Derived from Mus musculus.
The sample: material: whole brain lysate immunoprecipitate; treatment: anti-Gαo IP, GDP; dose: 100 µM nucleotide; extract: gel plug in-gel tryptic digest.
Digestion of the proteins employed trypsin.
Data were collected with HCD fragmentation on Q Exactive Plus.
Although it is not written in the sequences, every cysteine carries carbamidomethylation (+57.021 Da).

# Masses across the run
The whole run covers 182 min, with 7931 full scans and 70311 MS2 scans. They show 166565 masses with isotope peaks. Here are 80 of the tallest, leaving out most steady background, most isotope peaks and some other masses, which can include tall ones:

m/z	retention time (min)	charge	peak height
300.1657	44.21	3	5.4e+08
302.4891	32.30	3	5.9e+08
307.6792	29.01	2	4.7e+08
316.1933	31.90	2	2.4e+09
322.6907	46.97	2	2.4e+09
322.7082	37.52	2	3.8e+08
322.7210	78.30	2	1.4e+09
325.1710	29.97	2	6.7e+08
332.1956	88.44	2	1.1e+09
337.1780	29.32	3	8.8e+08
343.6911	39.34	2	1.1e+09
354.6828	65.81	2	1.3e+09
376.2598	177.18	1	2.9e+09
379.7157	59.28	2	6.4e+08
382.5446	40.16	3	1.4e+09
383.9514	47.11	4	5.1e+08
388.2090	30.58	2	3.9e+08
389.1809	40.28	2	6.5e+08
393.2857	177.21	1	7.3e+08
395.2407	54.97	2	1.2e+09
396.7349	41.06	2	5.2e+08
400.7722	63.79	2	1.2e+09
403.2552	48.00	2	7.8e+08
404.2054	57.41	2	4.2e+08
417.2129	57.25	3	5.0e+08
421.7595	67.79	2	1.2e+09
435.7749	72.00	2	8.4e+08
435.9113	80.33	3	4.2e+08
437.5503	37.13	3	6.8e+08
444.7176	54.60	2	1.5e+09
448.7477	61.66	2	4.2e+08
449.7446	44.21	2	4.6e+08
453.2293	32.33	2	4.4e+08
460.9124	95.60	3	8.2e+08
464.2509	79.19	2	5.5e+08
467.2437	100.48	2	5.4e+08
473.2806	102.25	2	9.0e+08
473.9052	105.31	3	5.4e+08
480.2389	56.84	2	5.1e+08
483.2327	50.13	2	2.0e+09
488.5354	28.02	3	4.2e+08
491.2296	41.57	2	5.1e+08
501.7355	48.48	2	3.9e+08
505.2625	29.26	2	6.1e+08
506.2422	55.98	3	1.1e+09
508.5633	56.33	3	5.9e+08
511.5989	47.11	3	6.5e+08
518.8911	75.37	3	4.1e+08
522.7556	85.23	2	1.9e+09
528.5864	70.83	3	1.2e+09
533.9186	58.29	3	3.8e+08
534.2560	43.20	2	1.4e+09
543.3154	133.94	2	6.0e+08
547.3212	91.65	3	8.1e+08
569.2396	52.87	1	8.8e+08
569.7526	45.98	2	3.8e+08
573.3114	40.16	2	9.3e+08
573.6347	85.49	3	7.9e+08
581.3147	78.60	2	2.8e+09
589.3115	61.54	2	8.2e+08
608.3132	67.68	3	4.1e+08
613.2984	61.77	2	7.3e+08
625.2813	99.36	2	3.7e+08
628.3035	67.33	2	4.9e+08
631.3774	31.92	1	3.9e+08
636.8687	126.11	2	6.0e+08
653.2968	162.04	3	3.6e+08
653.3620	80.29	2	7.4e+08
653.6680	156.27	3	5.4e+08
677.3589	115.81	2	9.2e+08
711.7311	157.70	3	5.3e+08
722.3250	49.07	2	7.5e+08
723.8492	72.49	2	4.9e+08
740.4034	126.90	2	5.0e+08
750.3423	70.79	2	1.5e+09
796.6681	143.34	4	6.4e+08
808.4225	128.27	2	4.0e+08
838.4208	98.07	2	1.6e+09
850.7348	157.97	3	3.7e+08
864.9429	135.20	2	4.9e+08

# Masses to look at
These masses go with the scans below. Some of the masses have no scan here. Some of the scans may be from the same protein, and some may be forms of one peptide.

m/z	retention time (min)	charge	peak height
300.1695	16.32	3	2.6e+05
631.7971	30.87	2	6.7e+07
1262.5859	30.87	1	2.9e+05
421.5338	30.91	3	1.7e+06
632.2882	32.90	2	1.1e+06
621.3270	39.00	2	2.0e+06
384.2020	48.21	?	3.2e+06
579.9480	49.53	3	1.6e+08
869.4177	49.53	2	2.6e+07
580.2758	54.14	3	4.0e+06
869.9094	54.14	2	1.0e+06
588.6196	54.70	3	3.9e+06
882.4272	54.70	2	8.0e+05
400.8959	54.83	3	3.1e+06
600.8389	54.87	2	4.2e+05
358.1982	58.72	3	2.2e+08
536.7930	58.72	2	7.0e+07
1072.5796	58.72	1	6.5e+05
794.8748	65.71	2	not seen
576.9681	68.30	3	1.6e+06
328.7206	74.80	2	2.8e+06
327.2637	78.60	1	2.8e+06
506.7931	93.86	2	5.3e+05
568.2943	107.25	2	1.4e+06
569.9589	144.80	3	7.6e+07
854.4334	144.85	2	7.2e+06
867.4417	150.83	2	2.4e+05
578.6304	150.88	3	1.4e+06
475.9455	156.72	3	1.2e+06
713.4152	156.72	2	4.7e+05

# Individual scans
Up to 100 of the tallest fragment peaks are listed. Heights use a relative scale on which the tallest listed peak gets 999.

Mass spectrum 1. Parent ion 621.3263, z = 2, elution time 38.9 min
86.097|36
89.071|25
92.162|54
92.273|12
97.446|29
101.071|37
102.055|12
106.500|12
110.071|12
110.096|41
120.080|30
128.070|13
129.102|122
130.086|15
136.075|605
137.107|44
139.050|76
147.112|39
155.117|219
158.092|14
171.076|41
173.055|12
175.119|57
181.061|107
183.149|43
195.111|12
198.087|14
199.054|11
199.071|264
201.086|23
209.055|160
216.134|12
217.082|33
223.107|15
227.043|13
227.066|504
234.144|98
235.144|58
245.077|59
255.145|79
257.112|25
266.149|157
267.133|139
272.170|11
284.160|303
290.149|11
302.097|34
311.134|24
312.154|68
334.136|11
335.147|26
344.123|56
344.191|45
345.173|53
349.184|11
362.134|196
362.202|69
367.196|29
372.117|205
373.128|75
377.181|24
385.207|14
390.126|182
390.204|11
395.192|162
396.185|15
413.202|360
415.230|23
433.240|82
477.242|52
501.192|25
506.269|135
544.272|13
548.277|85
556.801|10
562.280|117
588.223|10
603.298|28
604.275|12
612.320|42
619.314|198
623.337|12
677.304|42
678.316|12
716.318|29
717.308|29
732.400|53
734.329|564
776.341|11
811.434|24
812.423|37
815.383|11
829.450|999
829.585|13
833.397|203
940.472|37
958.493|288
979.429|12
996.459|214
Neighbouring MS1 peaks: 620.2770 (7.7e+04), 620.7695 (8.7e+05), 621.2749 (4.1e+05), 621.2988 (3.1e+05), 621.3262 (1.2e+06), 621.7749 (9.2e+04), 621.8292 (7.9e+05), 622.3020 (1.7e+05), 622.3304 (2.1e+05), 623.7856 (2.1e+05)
Best match: (+26)-EKEPIAASTNR - 0.70
Source protein: Spectrin alpha chain, non-erythrocytic 1 (Sptan1, P16546), if the peptide is right
Peaks accounted for:
y1 175.119
y3 390.204
y4 477.242
y5 548.277
y6 619.314
y7 732.400
y8 829.450
y8²⁺ 415.230
y9 958.493
b2 284.160
b3 413.202
b5 623.337
y1-NH3 158.092
y8-H2O 811.434
y8-NH3 812.423
b2-H2O 266.149
b2-NH3 267.133
b3-H2O 395.192
a1 128.070
a3 385.207
precursor-H2O²⁺ 612.320
L/I immonium 86.097
E immonium 102.055

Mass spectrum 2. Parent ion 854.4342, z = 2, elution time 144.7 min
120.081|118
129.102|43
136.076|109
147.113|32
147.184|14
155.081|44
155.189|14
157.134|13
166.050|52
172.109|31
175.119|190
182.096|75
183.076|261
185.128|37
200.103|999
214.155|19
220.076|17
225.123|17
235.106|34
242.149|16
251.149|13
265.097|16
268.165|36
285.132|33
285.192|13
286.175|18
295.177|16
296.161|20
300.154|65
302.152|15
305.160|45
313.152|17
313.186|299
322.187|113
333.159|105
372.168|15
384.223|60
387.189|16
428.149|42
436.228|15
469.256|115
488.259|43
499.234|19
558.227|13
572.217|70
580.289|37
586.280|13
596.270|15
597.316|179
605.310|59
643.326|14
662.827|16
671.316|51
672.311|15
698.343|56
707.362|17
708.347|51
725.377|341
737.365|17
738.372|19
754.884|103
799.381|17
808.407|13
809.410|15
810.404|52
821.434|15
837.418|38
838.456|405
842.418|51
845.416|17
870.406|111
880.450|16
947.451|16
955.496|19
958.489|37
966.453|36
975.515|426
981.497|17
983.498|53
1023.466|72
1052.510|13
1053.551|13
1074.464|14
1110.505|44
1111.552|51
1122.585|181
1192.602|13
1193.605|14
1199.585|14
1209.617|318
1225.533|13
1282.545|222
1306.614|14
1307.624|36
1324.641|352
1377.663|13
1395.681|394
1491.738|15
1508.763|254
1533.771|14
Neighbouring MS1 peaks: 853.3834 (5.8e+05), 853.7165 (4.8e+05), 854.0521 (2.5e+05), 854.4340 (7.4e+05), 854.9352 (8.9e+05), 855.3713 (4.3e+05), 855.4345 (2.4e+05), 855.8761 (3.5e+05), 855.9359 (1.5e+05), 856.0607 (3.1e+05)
Best match: AQLADSFHLQQFFR - 0.99
Source protein: Spectrin alpha chain, non-erythrocytic 1 (Sptan1, P16546)
Peaks accounted for:
y1 175.119
y2 322.187
y3 469.256
y4 597.316
y5 725.377
y6 838.456
y7 975.515
y7²⁺ 488.259
y8 1122.585
y9 1209.617
y9²⁺ 605.310
y10 1324.641
y10²⁺ 662.827
y11 1395.681
y11²⁺ 698.343
y12 1508.763
y12²⁺ 754.884
b2 200.103
b3 313.186
b4 384.223
b6 586.280
b8 870.406
b9 983.498
b10 1111.552
y2-NH3 305.160
y4-NH3 580.289
y5-NH3 708.347
y6-NH3 821.434
y7-NH3 958.489
y10-NH3 1307.624
y11-H2O 1377.663
y12-NH3 1491.738
y13-NH3²⁺ 810.404
b2-NH3 183.076
b3-H2O 295.177
b3-NH3 296.161
a2 172.109
a3 285.192
a8 842.418
a9 955.496
int LA-CO 157.134
int LA 185.128
int QL-CO 214.155
int SF 235.106
int QL 242.149
int HL 251.149
int FH 285.132
int LAD 300.154
int SFH 372.168
int LADS 387.189
F immonium 120.081

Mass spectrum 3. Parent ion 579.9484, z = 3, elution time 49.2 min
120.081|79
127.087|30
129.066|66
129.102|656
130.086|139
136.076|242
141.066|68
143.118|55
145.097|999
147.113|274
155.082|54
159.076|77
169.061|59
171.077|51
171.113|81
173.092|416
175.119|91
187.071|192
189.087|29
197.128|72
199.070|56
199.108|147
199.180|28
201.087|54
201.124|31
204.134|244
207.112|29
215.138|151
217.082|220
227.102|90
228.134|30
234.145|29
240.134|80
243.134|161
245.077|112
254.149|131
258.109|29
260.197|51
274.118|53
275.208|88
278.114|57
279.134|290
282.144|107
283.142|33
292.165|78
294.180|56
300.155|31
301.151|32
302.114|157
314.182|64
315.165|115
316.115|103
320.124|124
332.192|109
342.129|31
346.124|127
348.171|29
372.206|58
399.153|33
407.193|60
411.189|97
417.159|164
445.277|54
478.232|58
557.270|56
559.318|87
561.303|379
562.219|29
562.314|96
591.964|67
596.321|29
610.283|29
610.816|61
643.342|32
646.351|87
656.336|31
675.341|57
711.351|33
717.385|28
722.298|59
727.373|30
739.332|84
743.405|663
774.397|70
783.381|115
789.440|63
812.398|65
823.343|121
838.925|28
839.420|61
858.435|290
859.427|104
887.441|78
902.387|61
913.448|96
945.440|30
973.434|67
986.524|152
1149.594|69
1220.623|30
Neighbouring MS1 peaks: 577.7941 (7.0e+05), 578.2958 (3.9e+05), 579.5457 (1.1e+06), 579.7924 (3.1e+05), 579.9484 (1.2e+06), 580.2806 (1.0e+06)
Best match: TATDEAYKDPSNLQGK - 0.99
Source protein: Spectrin alpha chain, non-erythrocytic 1 (Sptan1, P16546)
Peaks accounted for:
y1 147.113
y2 204.134
y3 332.192
y4 445.277
y5 559.318
y6 646.351
y7 743.405
y7²⁺ 372.206
y8 858.435
y9 986.524
y10 1149.594
y11 1220.623
y11²⁺ 610.816
y12²⁺ 675.341
y14²⁺ 783.381
b2 173.092
y1-H2O 129.102
y1-NH3 130.086
y3-H2O 314.182
y3-NH3 315.165
b2-H2O 155.082
a2 145.097
int DEA 316.115
int TDE 346.124
int YKD 407.193
int ATDE 417.159
int AYKD 478.232
Y immonium 136.076

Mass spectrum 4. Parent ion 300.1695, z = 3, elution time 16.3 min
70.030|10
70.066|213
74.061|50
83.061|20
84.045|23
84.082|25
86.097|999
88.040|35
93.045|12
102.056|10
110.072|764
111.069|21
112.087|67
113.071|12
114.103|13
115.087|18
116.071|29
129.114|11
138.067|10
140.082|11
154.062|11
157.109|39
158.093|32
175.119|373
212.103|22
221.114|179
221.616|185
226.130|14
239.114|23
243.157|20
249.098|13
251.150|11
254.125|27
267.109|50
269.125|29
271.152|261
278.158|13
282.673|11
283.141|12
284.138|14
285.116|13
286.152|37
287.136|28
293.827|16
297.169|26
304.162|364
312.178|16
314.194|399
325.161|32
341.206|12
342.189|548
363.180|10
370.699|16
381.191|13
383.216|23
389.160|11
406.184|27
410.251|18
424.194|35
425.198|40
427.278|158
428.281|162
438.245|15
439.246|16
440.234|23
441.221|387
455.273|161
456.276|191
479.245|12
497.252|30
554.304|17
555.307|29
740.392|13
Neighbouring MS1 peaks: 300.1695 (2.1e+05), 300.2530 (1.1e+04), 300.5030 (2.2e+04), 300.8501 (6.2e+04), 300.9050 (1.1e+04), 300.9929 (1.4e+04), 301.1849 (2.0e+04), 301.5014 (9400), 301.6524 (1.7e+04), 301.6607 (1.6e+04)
Best match: RNALHER picked at isotope +3 - 0.99
Source protein: Spectrin alpha chain, non-erythrocytic 1 (Sptan1, P16546)
Peaks accounted for:
y1 175.119
y2 304.162
y3 441.221
y3²⁺ 221.114
y4 554.304
b2 271.152
b3 342.189
b4 455.273
y1-H2O 157.109
y1-NH3 158.093
y2-H2O 286.152
y2-NH3 287.136
y3-NH3 424.194
b2-NH3 254.125
b3-NH3 325.161
b4-NH3 438.245
a1 129.114
a2 243.157
a3 314.194
a4 427.278
int HE-CO 239.114
int HE-H2O 249.098
int LH 251.150
int HE 267.109
E-H2O immonium 84.045
L/I immonium 86.097
E immonium 102.056
H immonium 110.072
R-NH3 immonium 112.087
y4 iso1 555.307

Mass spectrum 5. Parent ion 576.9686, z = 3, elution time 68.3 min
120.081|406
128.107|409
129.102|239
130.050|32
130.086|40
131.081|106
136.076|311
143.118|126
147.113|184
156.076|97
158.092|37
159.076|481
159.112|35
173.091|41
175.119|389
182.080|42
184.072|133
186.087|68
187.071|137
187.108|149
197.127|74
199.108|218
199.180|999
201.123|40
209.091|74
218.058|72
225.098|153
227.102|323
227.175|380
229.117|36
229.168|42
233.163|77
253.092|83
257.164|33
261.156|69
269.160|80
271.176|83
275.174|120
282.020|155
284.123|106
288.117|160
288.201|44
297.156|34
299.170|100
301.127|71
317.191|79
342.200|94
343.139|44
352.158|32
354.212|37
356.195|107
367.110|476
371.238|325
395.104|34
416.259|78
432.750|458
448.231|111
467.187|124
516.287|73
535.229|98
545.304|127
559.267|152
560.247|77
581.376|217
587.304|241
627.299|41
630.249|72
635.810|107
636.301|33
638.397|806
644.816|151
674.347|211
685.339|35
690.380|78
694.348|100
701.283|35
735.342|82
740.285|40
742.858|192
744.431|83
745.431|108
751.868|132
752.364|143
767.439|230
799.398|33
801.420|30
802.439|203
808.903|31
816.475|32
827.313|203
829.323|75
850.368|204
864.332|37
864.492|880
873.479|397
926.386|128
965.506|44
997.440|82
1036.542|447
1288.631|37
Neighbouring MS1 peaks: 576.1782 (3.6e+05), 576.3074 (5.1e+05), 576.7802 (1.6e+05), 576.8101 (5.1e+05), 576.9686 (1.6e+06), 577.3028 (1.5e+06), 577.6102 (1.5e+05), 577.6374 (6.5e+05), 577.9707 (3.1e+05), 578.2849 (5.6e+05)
Best match: LIDVN(deam)HYAKEEVAAR - 0.99
Source protein: Spectrin alpha chain, non-erythrocytic 1 (Sptan1, P16546)
Peaks accounted for:
y1 175.119
y3 317.191
y4 416.259
y5 545.304
y6 674.347
y7 802.439
y8 873.479
y9 1036.542
y10²⁺ 587.304
y11 1288.631
y11²⁺ 644.816
y12²⁺ 694.348
y13²⁺ 751.868
b2 227.175
b3 342.200
y1-NH3 158.092
y11-H2O²⁺ 635.810
y11-NH3²⁺ 636.301
y12-H2O²⁺ 685.339
y13-H2O²⁺ 742.858
y14-H2O²⁺ 799.398
a2 199.180
int VN(deam)H 352.158
int DVN(deam)H 467.187
Y immonium 136.076
y13²⁺ iso1 752.364

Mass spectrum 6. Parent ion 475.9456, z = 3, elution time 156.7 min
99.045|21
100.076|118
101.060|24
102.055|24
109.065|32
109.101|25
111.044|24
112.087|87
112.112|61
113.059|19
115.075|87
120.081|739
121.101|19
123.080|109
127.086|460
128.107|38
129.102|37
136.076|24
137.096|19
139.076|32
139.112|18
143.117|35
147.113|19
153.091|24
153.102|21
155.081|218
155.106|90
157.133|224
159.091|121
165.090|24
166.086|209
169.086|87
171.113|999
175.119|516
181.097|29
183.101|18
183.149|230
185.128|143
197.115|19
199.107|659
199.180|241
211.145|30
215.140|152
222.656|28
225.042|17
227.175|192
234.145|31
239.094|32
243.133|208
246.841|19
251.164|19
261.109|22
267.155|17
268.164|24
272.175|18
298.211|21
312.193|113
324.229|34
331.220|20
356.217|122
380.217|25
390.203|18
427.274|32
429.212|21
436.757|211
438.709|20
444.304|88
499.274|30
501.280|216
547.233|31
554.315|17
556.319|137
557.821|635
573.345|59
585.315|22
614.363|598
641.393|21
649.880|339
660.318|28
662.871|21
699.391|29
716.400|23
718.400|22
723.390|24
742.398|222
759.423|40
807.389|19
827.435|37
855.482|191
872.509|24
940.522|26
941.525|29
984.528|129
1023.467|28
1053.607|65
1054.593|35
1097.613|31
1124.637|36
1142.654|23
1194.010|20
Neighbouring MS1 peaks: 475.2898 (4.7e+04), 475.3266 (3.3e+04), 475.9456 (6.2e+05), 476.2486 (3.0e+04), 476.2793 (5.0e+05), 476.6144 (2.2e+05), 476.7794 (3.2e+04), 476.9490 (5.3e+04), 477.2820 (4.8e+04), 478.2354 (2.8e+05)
Best match: (+26)-TALLELWELRR - 0.85
Source protein: Spectrin alpha chain, non-erythrocytic 1 (Sptan1, P16546)
Peaks accounted for:
y1 175.119
y2 331.220
y3 444.304
y3²⁺ 222.656
y4 573.345
y5 759.423
y5²⁺ 380.217
y6 872.509
y6²⁺ 436.757
y7²⁺ 501.280
y8²⁺ 557.821
y9²⁺ 614.363
y10²⁺ 649.880
b2 199.107
b3 312.193
b5 554.315
y3-NH3 427.274
y4-NH3 556.319
y5-NH3 742.398
y6-NH3 855.482
y7-NH3 984.528
y8-NH3 1097.613
b2-H2O 181.097
a1 100.076
a2 171.113
int AL-CO 157.133
int AL 185.128
int LL-CO 199.180
int LE-CO 215.140
int LL 227.175
int LE 243.133
int ALL 298.211
int LLE 356.217
int ELW 429.212
int WELR 585.315
E immonium 102.055
R-NH3 immonium 112.087
W immonium 159.091

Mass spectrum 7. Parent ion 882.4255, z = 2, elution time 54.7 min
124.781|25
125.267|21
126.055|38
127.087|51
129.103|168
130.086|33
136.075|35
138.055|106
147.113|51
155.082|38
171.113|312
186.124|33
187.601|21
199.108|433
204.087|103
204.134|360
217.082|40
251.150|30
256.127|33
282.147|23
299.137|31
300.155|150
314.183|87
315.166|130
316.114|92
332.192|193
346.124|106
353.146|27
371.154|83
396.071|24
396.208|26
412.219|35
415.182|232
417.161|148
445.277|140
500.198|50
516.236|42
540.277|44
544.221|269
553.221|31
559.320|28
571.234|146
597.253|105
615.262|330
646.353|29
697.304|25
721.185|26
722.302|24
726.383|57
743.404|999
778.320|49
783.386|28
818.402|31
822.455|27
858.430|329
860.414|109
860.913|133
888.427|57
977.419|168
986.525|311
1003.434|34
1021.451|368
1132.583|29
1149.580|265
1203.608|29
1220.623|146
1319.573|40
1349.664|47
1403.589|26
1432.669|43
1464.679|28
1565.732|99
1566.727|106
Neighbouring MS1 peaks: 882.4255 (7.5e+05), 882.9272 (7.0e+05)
Compared with scan 3, the neutral mass is about 26.01 Da heavier. The peaks in common include that scan's y5, y6, y7, y8, y9, y10, y11 and y14²⁺. Shifted by that mass: that scan's b2 to 199.108.
Best match: (+26)-TATDEAYKDPSNLQGK - 0.85
Source protein: Spectrin alpha chain, non-erythrocytic 1 (Sptan1, P16546)
Peaks accounted for:
y1 147.113
y2 204.134
y3 332.192
y4 445.277
y5 559.320
y6 646.353
y7 743.404
y8 858.430
y9 986.525
y10 1149.580
y11 1220.623
y12 1349.664
y13 1464.679
y14 1565.732
y14²⁺ 783.386
b2 199.108
b3 300.155
b4 415.182
b5 544.221
b6 615.262
b7 778.320
b9 1021.451
b12 1319.573
b13 1432.669
y1-H2O 129.103
y1-NH3 130.086
y2-H2O 186.124
y3-H2O 314.183
y3-NH3 315.166
y7-NH3 726.383
y11-NH3 1203.608
b3-H2O 282.147
b6-H2O 597.253
b9-H2O 1003.434
a2 171.113
int TD 217.082
int PSN 299.137
int DEA 316.114
int TDE 346.124
int PSNL 412.219
int ATDE 417.161
int PSNLQ 540.277
Y immonium 136.075
y14 iso1 1566.727

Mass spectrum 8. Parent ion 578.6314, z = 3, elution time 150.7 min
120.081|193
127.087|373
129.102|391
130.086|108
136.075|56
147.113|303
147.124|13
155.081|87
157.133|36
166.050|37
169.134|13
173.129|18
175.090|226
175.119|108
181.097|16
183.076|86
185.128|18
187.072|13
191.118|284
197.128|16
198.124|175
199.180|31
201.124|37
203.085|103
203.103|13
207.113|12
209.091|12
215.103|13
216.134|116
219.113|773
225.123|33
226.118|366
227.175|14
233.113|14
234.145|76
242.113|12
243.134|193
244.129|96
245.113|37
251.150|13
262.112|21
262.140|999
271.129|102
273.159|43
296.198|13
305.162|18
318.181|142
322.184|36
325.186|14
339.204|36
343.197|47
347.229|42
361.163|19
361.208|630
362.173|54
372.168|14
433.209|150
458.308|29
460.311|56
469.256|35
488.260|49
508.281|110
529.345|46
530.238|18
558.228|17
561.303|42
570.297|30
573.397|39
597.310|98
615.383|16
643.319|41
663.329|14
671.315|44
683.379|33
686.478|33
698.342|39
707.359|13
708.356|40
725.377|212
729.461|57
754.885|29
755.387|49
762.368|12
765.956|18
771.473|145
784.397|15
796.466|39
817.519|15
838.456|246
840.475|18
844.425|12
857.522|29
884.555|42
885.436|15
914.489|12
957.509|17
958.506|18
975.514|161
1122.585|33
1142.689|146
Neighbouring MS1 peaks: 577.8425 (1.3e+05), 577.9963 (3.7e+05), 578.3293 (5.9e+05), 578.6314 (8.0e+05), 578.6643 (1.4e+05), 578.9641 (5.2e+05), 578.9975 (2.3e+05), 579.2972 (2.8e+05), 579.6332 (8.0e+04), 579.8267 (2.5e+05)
Compared with scan 2, this peptide measures about 26.02 Da heavier. Recurring here: scan 2's y4, y5, y6, y7, y7²⁺, y8, y11²⁺ and y12²⁺. Moved by the same mass: scan 2's b2 to 226.118, b3 to 339.204.
Best match: (+26)-AQLADSFHLQQFFR - 0.85
Source protein: Spectrin alpha chain, non-erythrocytic 1 (Sptan1, P16546)
Peaks accounted for:
y1 175.119
y2 322.184
y3 469.256
y4 597.310
y5 725.377
y6 838.456
y7 975.514
y7²⁺ 488.260
y8 1122.585
y11²⁺ 698.342
y12²⁺ 754.885
b2 226.118
b3 339.204
y2-NH3 305.162
b2-NH3 209.091
a2 198.124
int SFH 372.168
F immonium 120.081
y12²⁺ iso1 755.387

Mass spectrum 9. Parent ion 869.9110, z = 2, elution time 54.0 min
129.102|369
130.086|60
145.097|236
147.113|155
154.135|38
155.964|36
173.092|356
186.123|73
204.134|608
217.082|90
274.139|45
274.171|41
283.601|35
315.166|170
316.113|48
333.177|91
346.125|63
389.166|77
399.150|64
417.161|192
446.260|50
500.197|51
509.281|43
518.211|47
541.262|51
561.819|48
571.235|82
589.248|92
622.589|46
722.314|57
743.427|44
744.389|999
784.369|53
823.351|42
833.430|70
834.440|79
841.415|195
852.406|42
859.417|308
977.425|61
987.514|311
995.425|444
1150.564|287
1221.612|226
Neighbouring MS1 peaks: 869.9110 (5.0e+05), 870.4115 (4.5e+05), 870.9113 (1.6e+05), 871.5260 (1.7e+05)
Relative to scan 3, the neutral mass is about 0.98 Da heavier. Recurring here: that scan's b2, y1 and y2. Shifted by that mass: scan 3's y3 to 333.177, y4 to 446.260, y7 to 744.389, y8 to 859.417, y9 to 987.514.
Best match: TATDEAYKDPSNLQ(deam)GK - 0.99
Source protein: Spectrin alpha chain, non-erythrocytic 1 (Sptan1, P16546)
Peaks accounted for:
y1 147.113
y2 204.134
y3 333.177
y4 446.260
y7 744.389
y8 859.417
y9 987.514
y10 1150.564
y11 1221.612
b2 173.092
b3 274.139
b4 389.166
b5 518.211
b6 589.248
b9 995.425
y1-H2O 129.102
y1-NH3 130.086
y2-H2O 186.123
y3-H2O 315.166
y8-H2O 841.415
b5-H2O 500.197
b6-H2O 571.235
b9-H2O 977.425
a2 145.097
int TD 217.082
int DEA 316.113
int TDE 346.125
int ATDE 417.161
int PSNLQ(deam) 541.262

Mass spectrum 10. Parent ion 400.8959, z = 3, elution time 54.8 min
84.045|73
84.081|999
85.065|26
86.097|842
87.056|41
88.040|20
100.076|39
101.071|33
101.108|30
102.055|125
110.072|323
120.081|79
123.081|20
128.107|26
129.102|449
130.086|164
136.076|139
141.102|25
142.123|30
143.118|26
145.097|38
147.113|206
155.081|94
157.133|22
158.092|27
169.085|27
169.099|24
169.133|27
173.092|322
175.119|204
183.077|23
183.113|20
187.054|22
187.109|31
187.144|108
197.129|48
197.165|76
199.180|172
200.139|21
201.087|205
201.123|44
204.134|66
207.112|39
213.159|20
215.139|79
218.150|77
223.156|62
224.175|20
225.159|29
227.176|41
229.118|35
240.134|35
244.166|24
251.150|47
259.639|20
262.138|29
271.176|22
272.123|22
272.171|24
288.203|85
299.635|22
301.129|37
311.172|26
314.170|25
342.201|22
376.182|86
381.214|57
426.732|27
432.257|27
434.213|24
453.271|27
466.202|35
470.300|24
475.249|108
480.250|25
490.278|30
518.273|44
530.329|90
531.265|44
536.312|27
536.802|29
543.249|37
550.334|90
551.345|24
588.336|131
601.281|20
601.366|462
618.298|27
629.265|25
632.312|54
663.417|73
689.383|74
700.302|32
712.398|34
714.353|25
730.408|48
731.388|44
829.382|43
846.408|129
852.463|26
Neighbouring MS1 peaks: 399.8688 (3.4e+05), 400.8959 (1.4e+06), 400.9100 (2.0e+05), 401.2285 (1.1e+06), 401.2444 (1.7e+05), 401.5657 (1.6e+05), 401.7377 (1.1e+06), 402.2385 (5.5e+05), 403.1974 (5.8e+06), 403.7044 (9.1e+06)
Best match: KLIDVNHYAK - 0.99
Source protein: Spectrin alpha chain, non-erythrocytic 1 (Sptan1, P16546)
Peaks accounted for:
y1 147.113
y2 218.150
y3 381.214
y4 518.273
y4²⁺ 259.639
y5 632.312
y6 731.388
y7 846.408
y8²⁺ 480.250
b4 470.300
y1-H2O 129.102
y1-NH3 130.086
y2-H2O 200.139
y2-NH3 201.123
y6-NH3 714.353
y7-NH3 829.382
b2-H2O 224.175
b2-NH3 225.159
b3-H2O²⁺ 169.133
b4-NH3 453.271
a1 101.108
int LID 342.201
int DVNH 466.202
K-NH3 immonium 84.081
L/I immonium 86.097
N immonium 87.056
D immonium 88.040
H immonium 110.072
Y immonium 136.076

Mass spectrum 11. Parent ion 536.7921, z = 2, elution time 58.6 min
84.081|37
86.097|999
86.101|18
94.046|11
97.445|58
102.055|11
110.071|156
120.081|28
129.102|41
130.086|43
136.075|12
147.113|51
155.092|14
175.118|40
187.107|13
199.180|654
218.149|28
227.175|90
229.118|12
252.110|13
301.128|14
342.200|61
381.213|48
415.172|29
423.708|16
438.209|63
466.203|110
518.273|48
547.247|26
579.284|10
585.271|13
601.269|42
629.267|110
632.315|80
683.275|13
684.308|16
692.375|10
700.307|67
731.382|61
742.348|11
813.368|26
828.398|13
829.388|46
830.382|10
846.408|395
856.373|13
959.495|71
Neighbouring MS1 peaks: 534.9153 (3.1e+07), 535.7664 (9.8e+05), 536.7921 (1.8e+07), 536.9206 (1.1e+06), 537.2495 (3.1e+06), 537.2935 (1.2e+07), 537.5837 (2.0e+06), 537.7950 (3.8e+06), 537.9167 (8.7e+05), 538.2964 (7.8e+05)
Against scan 10, the neutral mass is about 128.10 Da lighter. The peaks in common include scan 10's y1, y2, y3, y4, y5, y6 and y7. Shifted by that mass: that scan's b4 to 342.200 (b3 here).
Best match: LIDVNHYAK - 0.99
Source protein: Spectrin alpha chain, non-erythrocytic 1 (Sptan1, P16546)
Peaks accounted for:
y1 147.113
y2 218.149
y3 381.213
y4 518.273
y5 632.315
y6 731.382
y7 846.408
y7²⁺ 423.708
y8 959.495
b2 227.175
b3 342.200
b6 692.375
y1-H2O 129.102
y1-NH3 130.086
y7-H2O 828.398
y7-NH3 829.388
a2 199.180
int ID 229.118
int NH 252.110
int HY 301.128
int NHY 415.172
int DVNH 466.203
K-NH3 immonium 84.081
L/I immonium 86.097
H immonium 110.071
Y immonium 136.075

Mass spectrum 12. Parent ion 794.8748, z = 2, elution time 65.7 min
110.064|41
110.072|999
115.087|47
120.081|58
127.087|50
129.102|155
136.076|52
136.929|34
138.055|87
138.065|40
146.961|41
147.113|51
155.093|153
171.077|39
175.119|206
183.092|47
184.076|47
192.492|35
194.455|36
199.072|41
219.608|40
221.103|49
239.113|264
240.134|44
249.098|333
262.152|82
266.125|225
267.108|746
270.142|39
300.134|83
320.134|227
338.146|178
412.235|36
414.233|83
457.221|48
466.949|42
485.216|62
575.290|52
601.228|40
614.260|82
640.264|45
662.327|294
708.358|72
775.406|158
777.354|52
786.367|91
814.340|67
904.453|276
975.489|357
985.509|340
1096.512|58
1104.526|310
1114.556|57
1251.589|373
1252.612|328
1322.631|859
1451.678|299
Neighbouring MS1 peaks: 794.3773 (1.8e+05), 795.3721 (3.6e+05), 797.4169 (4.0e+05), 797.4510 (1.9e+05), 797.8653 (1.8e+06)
Best match: HQ(deam)AFEAELSANQSR - 0.99
Source protein: Spectrin alpha chain, non-erythrocytic 1 (Sptan1, P16546)
Peaks accounted for:
y1 175.119
y2 262.152
y5 575.290
y6 662.327
y7 775.406
y8 904.453
y9 975.489
y10 1104.526
y11 1251.589
y12 1322.631
y13 1451.678
b2 267.108
b3 338.146
b4 485.216
b5 614.260
b7 814.340
b2-H2O 249.098
b3-H2O 320.134
a2 239.113
a4 457.221
precursor-NH3²⁺ 786.367
H immonium 110.072
F immonium 120.081

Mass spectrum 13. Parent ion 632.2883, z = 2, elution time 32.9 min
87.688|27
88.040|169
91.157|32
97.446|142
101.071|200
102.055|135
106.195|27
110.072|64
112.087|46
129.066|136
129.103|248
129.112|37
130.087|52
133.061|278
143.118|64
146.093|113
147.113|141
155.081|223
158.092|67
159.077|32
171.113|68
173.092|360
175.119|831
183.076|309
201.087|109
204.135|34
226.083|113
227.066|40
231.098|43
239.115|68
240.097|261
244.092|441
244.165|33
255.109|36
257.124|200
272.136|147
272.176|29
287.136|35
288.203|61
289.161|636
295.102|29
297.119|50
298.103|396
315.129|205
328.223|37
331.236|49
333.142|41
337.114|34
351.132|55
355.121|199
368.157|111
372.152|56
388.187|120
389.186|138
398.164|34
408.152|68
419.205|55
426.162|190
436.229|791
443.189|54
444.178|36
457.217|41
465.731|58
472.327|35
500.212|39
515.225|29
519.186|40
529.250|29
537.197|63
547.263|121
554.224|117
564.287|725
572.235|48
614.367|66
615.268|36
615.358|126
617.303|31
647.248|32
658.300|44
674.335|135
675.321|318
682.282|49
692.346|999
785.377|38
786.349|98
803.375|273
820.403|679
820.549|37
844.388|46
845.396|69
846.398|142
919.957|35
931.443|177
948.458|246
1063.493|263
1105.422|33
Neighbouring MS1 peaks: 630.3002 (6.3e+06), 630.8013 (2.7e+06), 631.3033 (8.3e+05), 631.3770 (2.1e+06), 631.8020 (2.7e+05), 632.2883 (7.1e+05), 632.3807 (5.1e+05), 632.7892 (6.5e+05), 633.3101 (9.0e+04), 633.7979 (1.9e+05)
Best match: EAN(deam)QQQQFNR - 0.80; EANQ(deam)QQQFNR - 0.20
Source protein: Spectrin alpha chain, non-erythrocytic 1 (Sptan1, P16546)
Peaks accounted for, taking the likeliest candidate:
y1 175.119
y2 289.161
y3 436.229
y4 564.287
y5 692.346
y6 820.403
y7 948.458
y8 1063.493
b2 201.087
b5 572.235
y1-NH3 158.092
y2-NH3 272.136
y3-NH3 419.205
y4-NH3 547.263
y5-NH3 675.321
y6-NH3 803.375
y7-NH3 931.443
b2-H2O 183.076
b3-H2O 298.103
b4-H2O 426.162
b5-H2O 554.224
b6-H2O 682.282
a1 102.055
a2 173.092
int N(deam)Q 244.092
int QQ 257.124
int AN(deam)Q 315.129
int N(deam)QQ 372.152
int AN(deam)QQ 443.189
int N(deam)QQQ 500.212
Q immonium 101.071
R-NH3 immonium 112.087
R immonium 129.112

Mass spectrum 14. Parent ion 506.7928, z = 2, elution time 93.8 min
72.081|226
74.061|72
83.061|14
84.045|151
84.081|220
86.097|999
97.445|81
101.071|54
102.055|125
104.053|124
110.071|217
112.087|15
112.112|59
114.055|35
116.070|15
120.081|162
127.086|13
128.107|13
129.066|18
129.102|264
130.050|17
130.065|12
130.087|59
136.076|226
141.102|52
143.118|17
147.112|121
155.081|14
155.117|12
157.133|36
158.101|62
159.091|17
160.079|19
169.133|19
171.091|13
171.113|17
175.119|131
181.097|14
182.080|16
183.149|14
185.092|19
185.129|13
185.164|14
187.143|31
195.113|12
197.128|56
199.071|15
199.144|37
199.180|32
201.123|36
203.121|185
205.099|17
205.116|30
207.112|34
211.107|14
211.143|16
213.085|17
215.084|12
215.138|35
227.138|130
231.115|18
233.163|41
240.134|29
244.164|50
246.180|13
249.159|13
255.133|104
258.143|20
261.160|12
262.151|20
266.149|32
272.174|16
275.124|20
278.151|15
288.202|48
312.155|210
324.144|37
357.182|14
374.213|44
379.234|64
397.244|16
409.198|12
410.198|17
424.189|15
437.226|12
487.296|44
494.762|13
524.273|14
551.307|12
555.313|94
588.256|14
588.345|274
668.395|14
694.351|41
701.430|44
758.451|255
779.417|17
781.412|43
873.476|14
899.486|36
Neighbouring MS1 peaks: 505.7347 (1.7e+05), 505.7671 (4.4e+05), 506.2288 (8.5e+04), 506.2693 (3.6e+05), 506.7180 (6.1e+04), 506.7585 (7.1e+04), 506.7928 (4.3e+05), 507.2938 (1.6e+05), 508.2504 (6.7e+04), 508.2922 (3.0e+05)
Best match: (+26)-IDGITIQAR - 0.85
Source protein: Spectrin alpha chain, non-erythrocytic 1 (Sptan1, P16546)
Peaks accounted for:
y1 175.119
y3 374.213
y4 487.296
y5 588.345
y6 701.430
y7 758.451
y8 873.476
b2 255.133
b3 312.155
a1 112.112
a2 227.138
T immonium 74.061
Q-NH3 immonium 84.045
L/I immonium 86.097
Q immonium 101.071
R-NH3 immonium 112.087

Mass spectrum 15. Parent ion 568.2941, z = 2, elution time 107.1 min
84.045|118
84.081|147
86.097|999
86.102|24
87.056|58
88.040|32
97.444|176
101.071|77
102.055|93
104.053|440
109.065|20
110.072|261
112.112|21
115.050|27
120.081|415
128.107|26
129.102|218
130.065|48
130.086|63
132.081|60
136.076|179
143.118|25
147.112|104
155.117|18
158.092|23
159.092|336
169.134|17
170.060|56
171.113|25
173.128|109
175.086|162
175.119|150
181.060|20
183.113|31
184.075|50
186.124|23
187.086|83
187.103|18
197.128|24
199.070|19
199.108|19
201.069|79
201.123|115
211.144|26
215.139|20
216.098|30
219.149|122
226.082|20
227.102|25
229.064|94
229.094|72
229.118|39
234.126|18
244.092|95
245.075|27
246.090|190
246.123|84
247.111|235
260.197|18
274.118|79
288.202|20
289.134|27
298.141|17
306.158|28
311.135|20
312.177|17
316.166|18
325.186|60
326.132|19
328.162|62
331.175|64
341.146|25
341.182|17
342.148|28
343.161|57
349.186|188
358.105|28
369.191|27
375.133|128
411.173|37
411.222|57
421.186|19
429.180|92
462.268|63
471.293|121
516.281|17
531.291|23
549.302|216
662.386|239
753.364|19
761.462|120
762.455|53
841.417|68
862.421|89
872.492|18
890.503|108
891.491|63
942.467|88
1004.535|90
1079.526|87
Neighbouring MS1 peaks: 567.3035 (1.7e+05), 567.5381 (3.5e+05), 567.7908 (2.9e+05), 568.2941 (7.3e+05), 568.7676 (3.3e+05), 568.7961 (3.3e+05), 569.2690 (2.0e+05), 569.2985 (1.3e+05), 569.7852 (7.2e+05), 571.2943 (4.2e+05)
Best match: MNEVISLW(ox)K - 0.90
Source protein: Spectrin alpha chain, non-erythrocytic 1 (Sptan1, P16546)
Peaks accounted for:
y1 147.112
y2 349.186
y3 462.268
y4 549.302
y5 662.386
y6 761.462
y7 890.503
y8 1004.535
b2 246.090
b3 375.133
y1-H2O 129.102
y1-NH3 130.086
y2-H2O 331.175
y4-H2O 531.291
y7-H2O 872.492
b2-NH3 229.064
b3-NH3 358.105
int NEV 343.161
int ISLW(ox) 516.281
E-H2O immonium 84.045
K-NH3 immonium 84.081
L/I immonium 86.097
N immonium 87.056
E immonium 102.055
M immonium 104.053
W immonium 159.092

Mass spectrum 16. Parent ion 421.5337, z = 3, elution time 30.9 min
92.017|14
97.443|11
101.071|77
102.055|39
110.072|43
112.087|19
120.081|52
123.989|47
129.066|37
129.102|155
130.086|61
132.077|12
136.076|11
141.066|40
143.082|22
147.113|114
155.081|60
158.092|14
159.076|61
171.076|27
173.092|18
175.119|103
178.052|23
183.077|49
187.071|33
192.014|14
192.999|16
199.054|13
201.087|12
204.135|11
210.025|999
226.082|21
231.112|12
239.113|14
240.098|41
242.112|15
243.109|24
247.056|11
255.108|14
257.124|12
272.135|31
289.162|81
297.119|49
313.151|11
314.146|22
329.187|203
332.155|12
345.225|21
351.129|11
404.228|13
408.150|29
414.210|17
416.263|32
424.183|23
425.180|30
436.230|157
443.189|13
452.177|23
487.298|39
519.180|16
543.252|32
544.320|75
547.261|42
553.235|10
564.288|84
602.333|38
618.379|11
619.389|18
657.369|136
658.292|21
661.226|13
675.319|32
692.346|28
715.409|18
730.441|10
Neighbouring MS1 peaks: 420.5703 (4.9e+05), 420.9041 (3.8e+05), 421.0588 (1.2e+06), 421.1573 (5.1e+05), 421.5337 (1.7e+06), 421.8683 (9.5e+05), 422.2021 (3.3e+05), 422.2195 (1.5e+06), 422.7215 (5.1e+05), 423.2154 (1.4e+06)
Best match: EANQQQQFNR - 0.99
Source protein: Spectrin alpha chain, non-erythrocytic 1 (Sptan1, P16546)
Peaks accounted for:
y1 175.119
y2 289.162
y3 436.230
y4 564.288
y5 692.346
b2 201.087
b4 443.189
y1-NH3 158.092
y2-NH3 272.135
y4-NH3 547.261
y5-NH3 675.319
b2-H2O 183.077
b3-H2O 297.119
b4-H2O 425.180
b5-H2O 553.235
a1 102.055
a2 173.092
int ANQ 314.146
Q immonium 101.071
R-NH3 immonium 112.087
F immonium 120.081

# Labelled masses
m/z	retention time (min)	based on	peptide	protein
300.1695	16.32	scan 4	RNALHER picked at isotope +3	Sptan1
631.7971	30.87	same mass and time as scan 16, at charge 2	EANQQQQFNR	Sptan1
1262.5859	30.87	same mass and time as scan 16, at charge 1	EANQQQQFNR	Sptan1
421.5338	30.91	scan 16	EANQQQQFNR	Sptan1
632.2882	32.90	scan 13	EAN(deam)QQQQFNR (site uncertain)	Sptan1
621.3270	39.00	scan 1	(+26)-EKEPIAASTNR (uncertain)	Sptan1, if the peptide is right
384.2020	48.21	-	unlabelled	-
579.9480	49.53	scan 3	TATDEAYKDPSNLQGK	Sptan1
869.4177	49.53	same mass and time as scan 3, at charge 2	TATDEAYKDPSNLQGK	Sptan1
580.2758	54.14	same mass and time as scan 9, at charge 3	TATDEAYKDPSNLQ(deam)GK	Sptan1
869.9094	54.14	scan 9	TATDEAYKDPSNLQ(deam)GK	Sptan1
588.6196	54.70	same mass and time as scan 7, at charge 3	(+26)-TATDEAYKDPSNLQGK	Sptan1
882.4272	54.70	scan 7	(+26)-TATDEAYKDPSNLQGK	Sptan1
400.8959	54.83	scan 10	KLIDVNHYAK	Sptan1
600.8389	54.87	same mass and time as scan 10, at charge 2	KLIDVNHYAK	Sptan1
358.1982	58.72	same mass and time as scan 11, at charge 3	LIDVNHYAK	Sptan1
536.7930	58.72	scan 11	LIDVNHYAK	Sptan1
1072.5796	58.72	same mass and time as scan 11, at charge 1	LIDVNHYAK	Sptan1
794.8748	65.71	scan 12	HQ(deam)AFEAELSANQSR	Sptan1
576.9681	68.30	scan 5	LIDVN(deam)HYAKEEVAAR	Sptan1
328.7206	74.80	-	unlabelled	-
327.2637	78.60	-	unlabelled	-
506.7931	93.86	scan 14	(+26)-IDGITIQAR	Sptan1
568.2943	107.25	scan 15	MNEVISLW(ox)K	Sptan1
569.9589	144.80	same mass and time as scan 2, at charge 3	AQLADSFHLQQFFR	Sptan1
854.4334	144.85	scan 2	AQLADSFHLQQFFR	Sptan1
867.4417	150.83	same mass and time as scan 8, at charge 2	(+26)-AQLADSFHLQQFFR	Sptan1
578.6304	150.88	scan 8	(+26)-AQLADSFHLQQFFR	Sptan1
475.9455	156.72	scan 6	(+26)-TALLELWELRR	Sptan1
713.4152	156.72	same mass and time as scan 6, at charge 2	(+26)-TALLELWELRR	Sptan1

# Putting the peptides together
- Scans 2, 3, 4, 5, 6, 7, 8, 9, 10, 11, 12, 13, 14, 15 and 16: 11 peptides of Spectrin alpha chain, non-erythrocytic 1 (Sptan1, P16546). These scans cover residues 450-460, 555-561, 567-580, 595-610, 614-627, 637-661, 676-685 and 734-742 of its 2472 residues. Scan 1 may belong here too.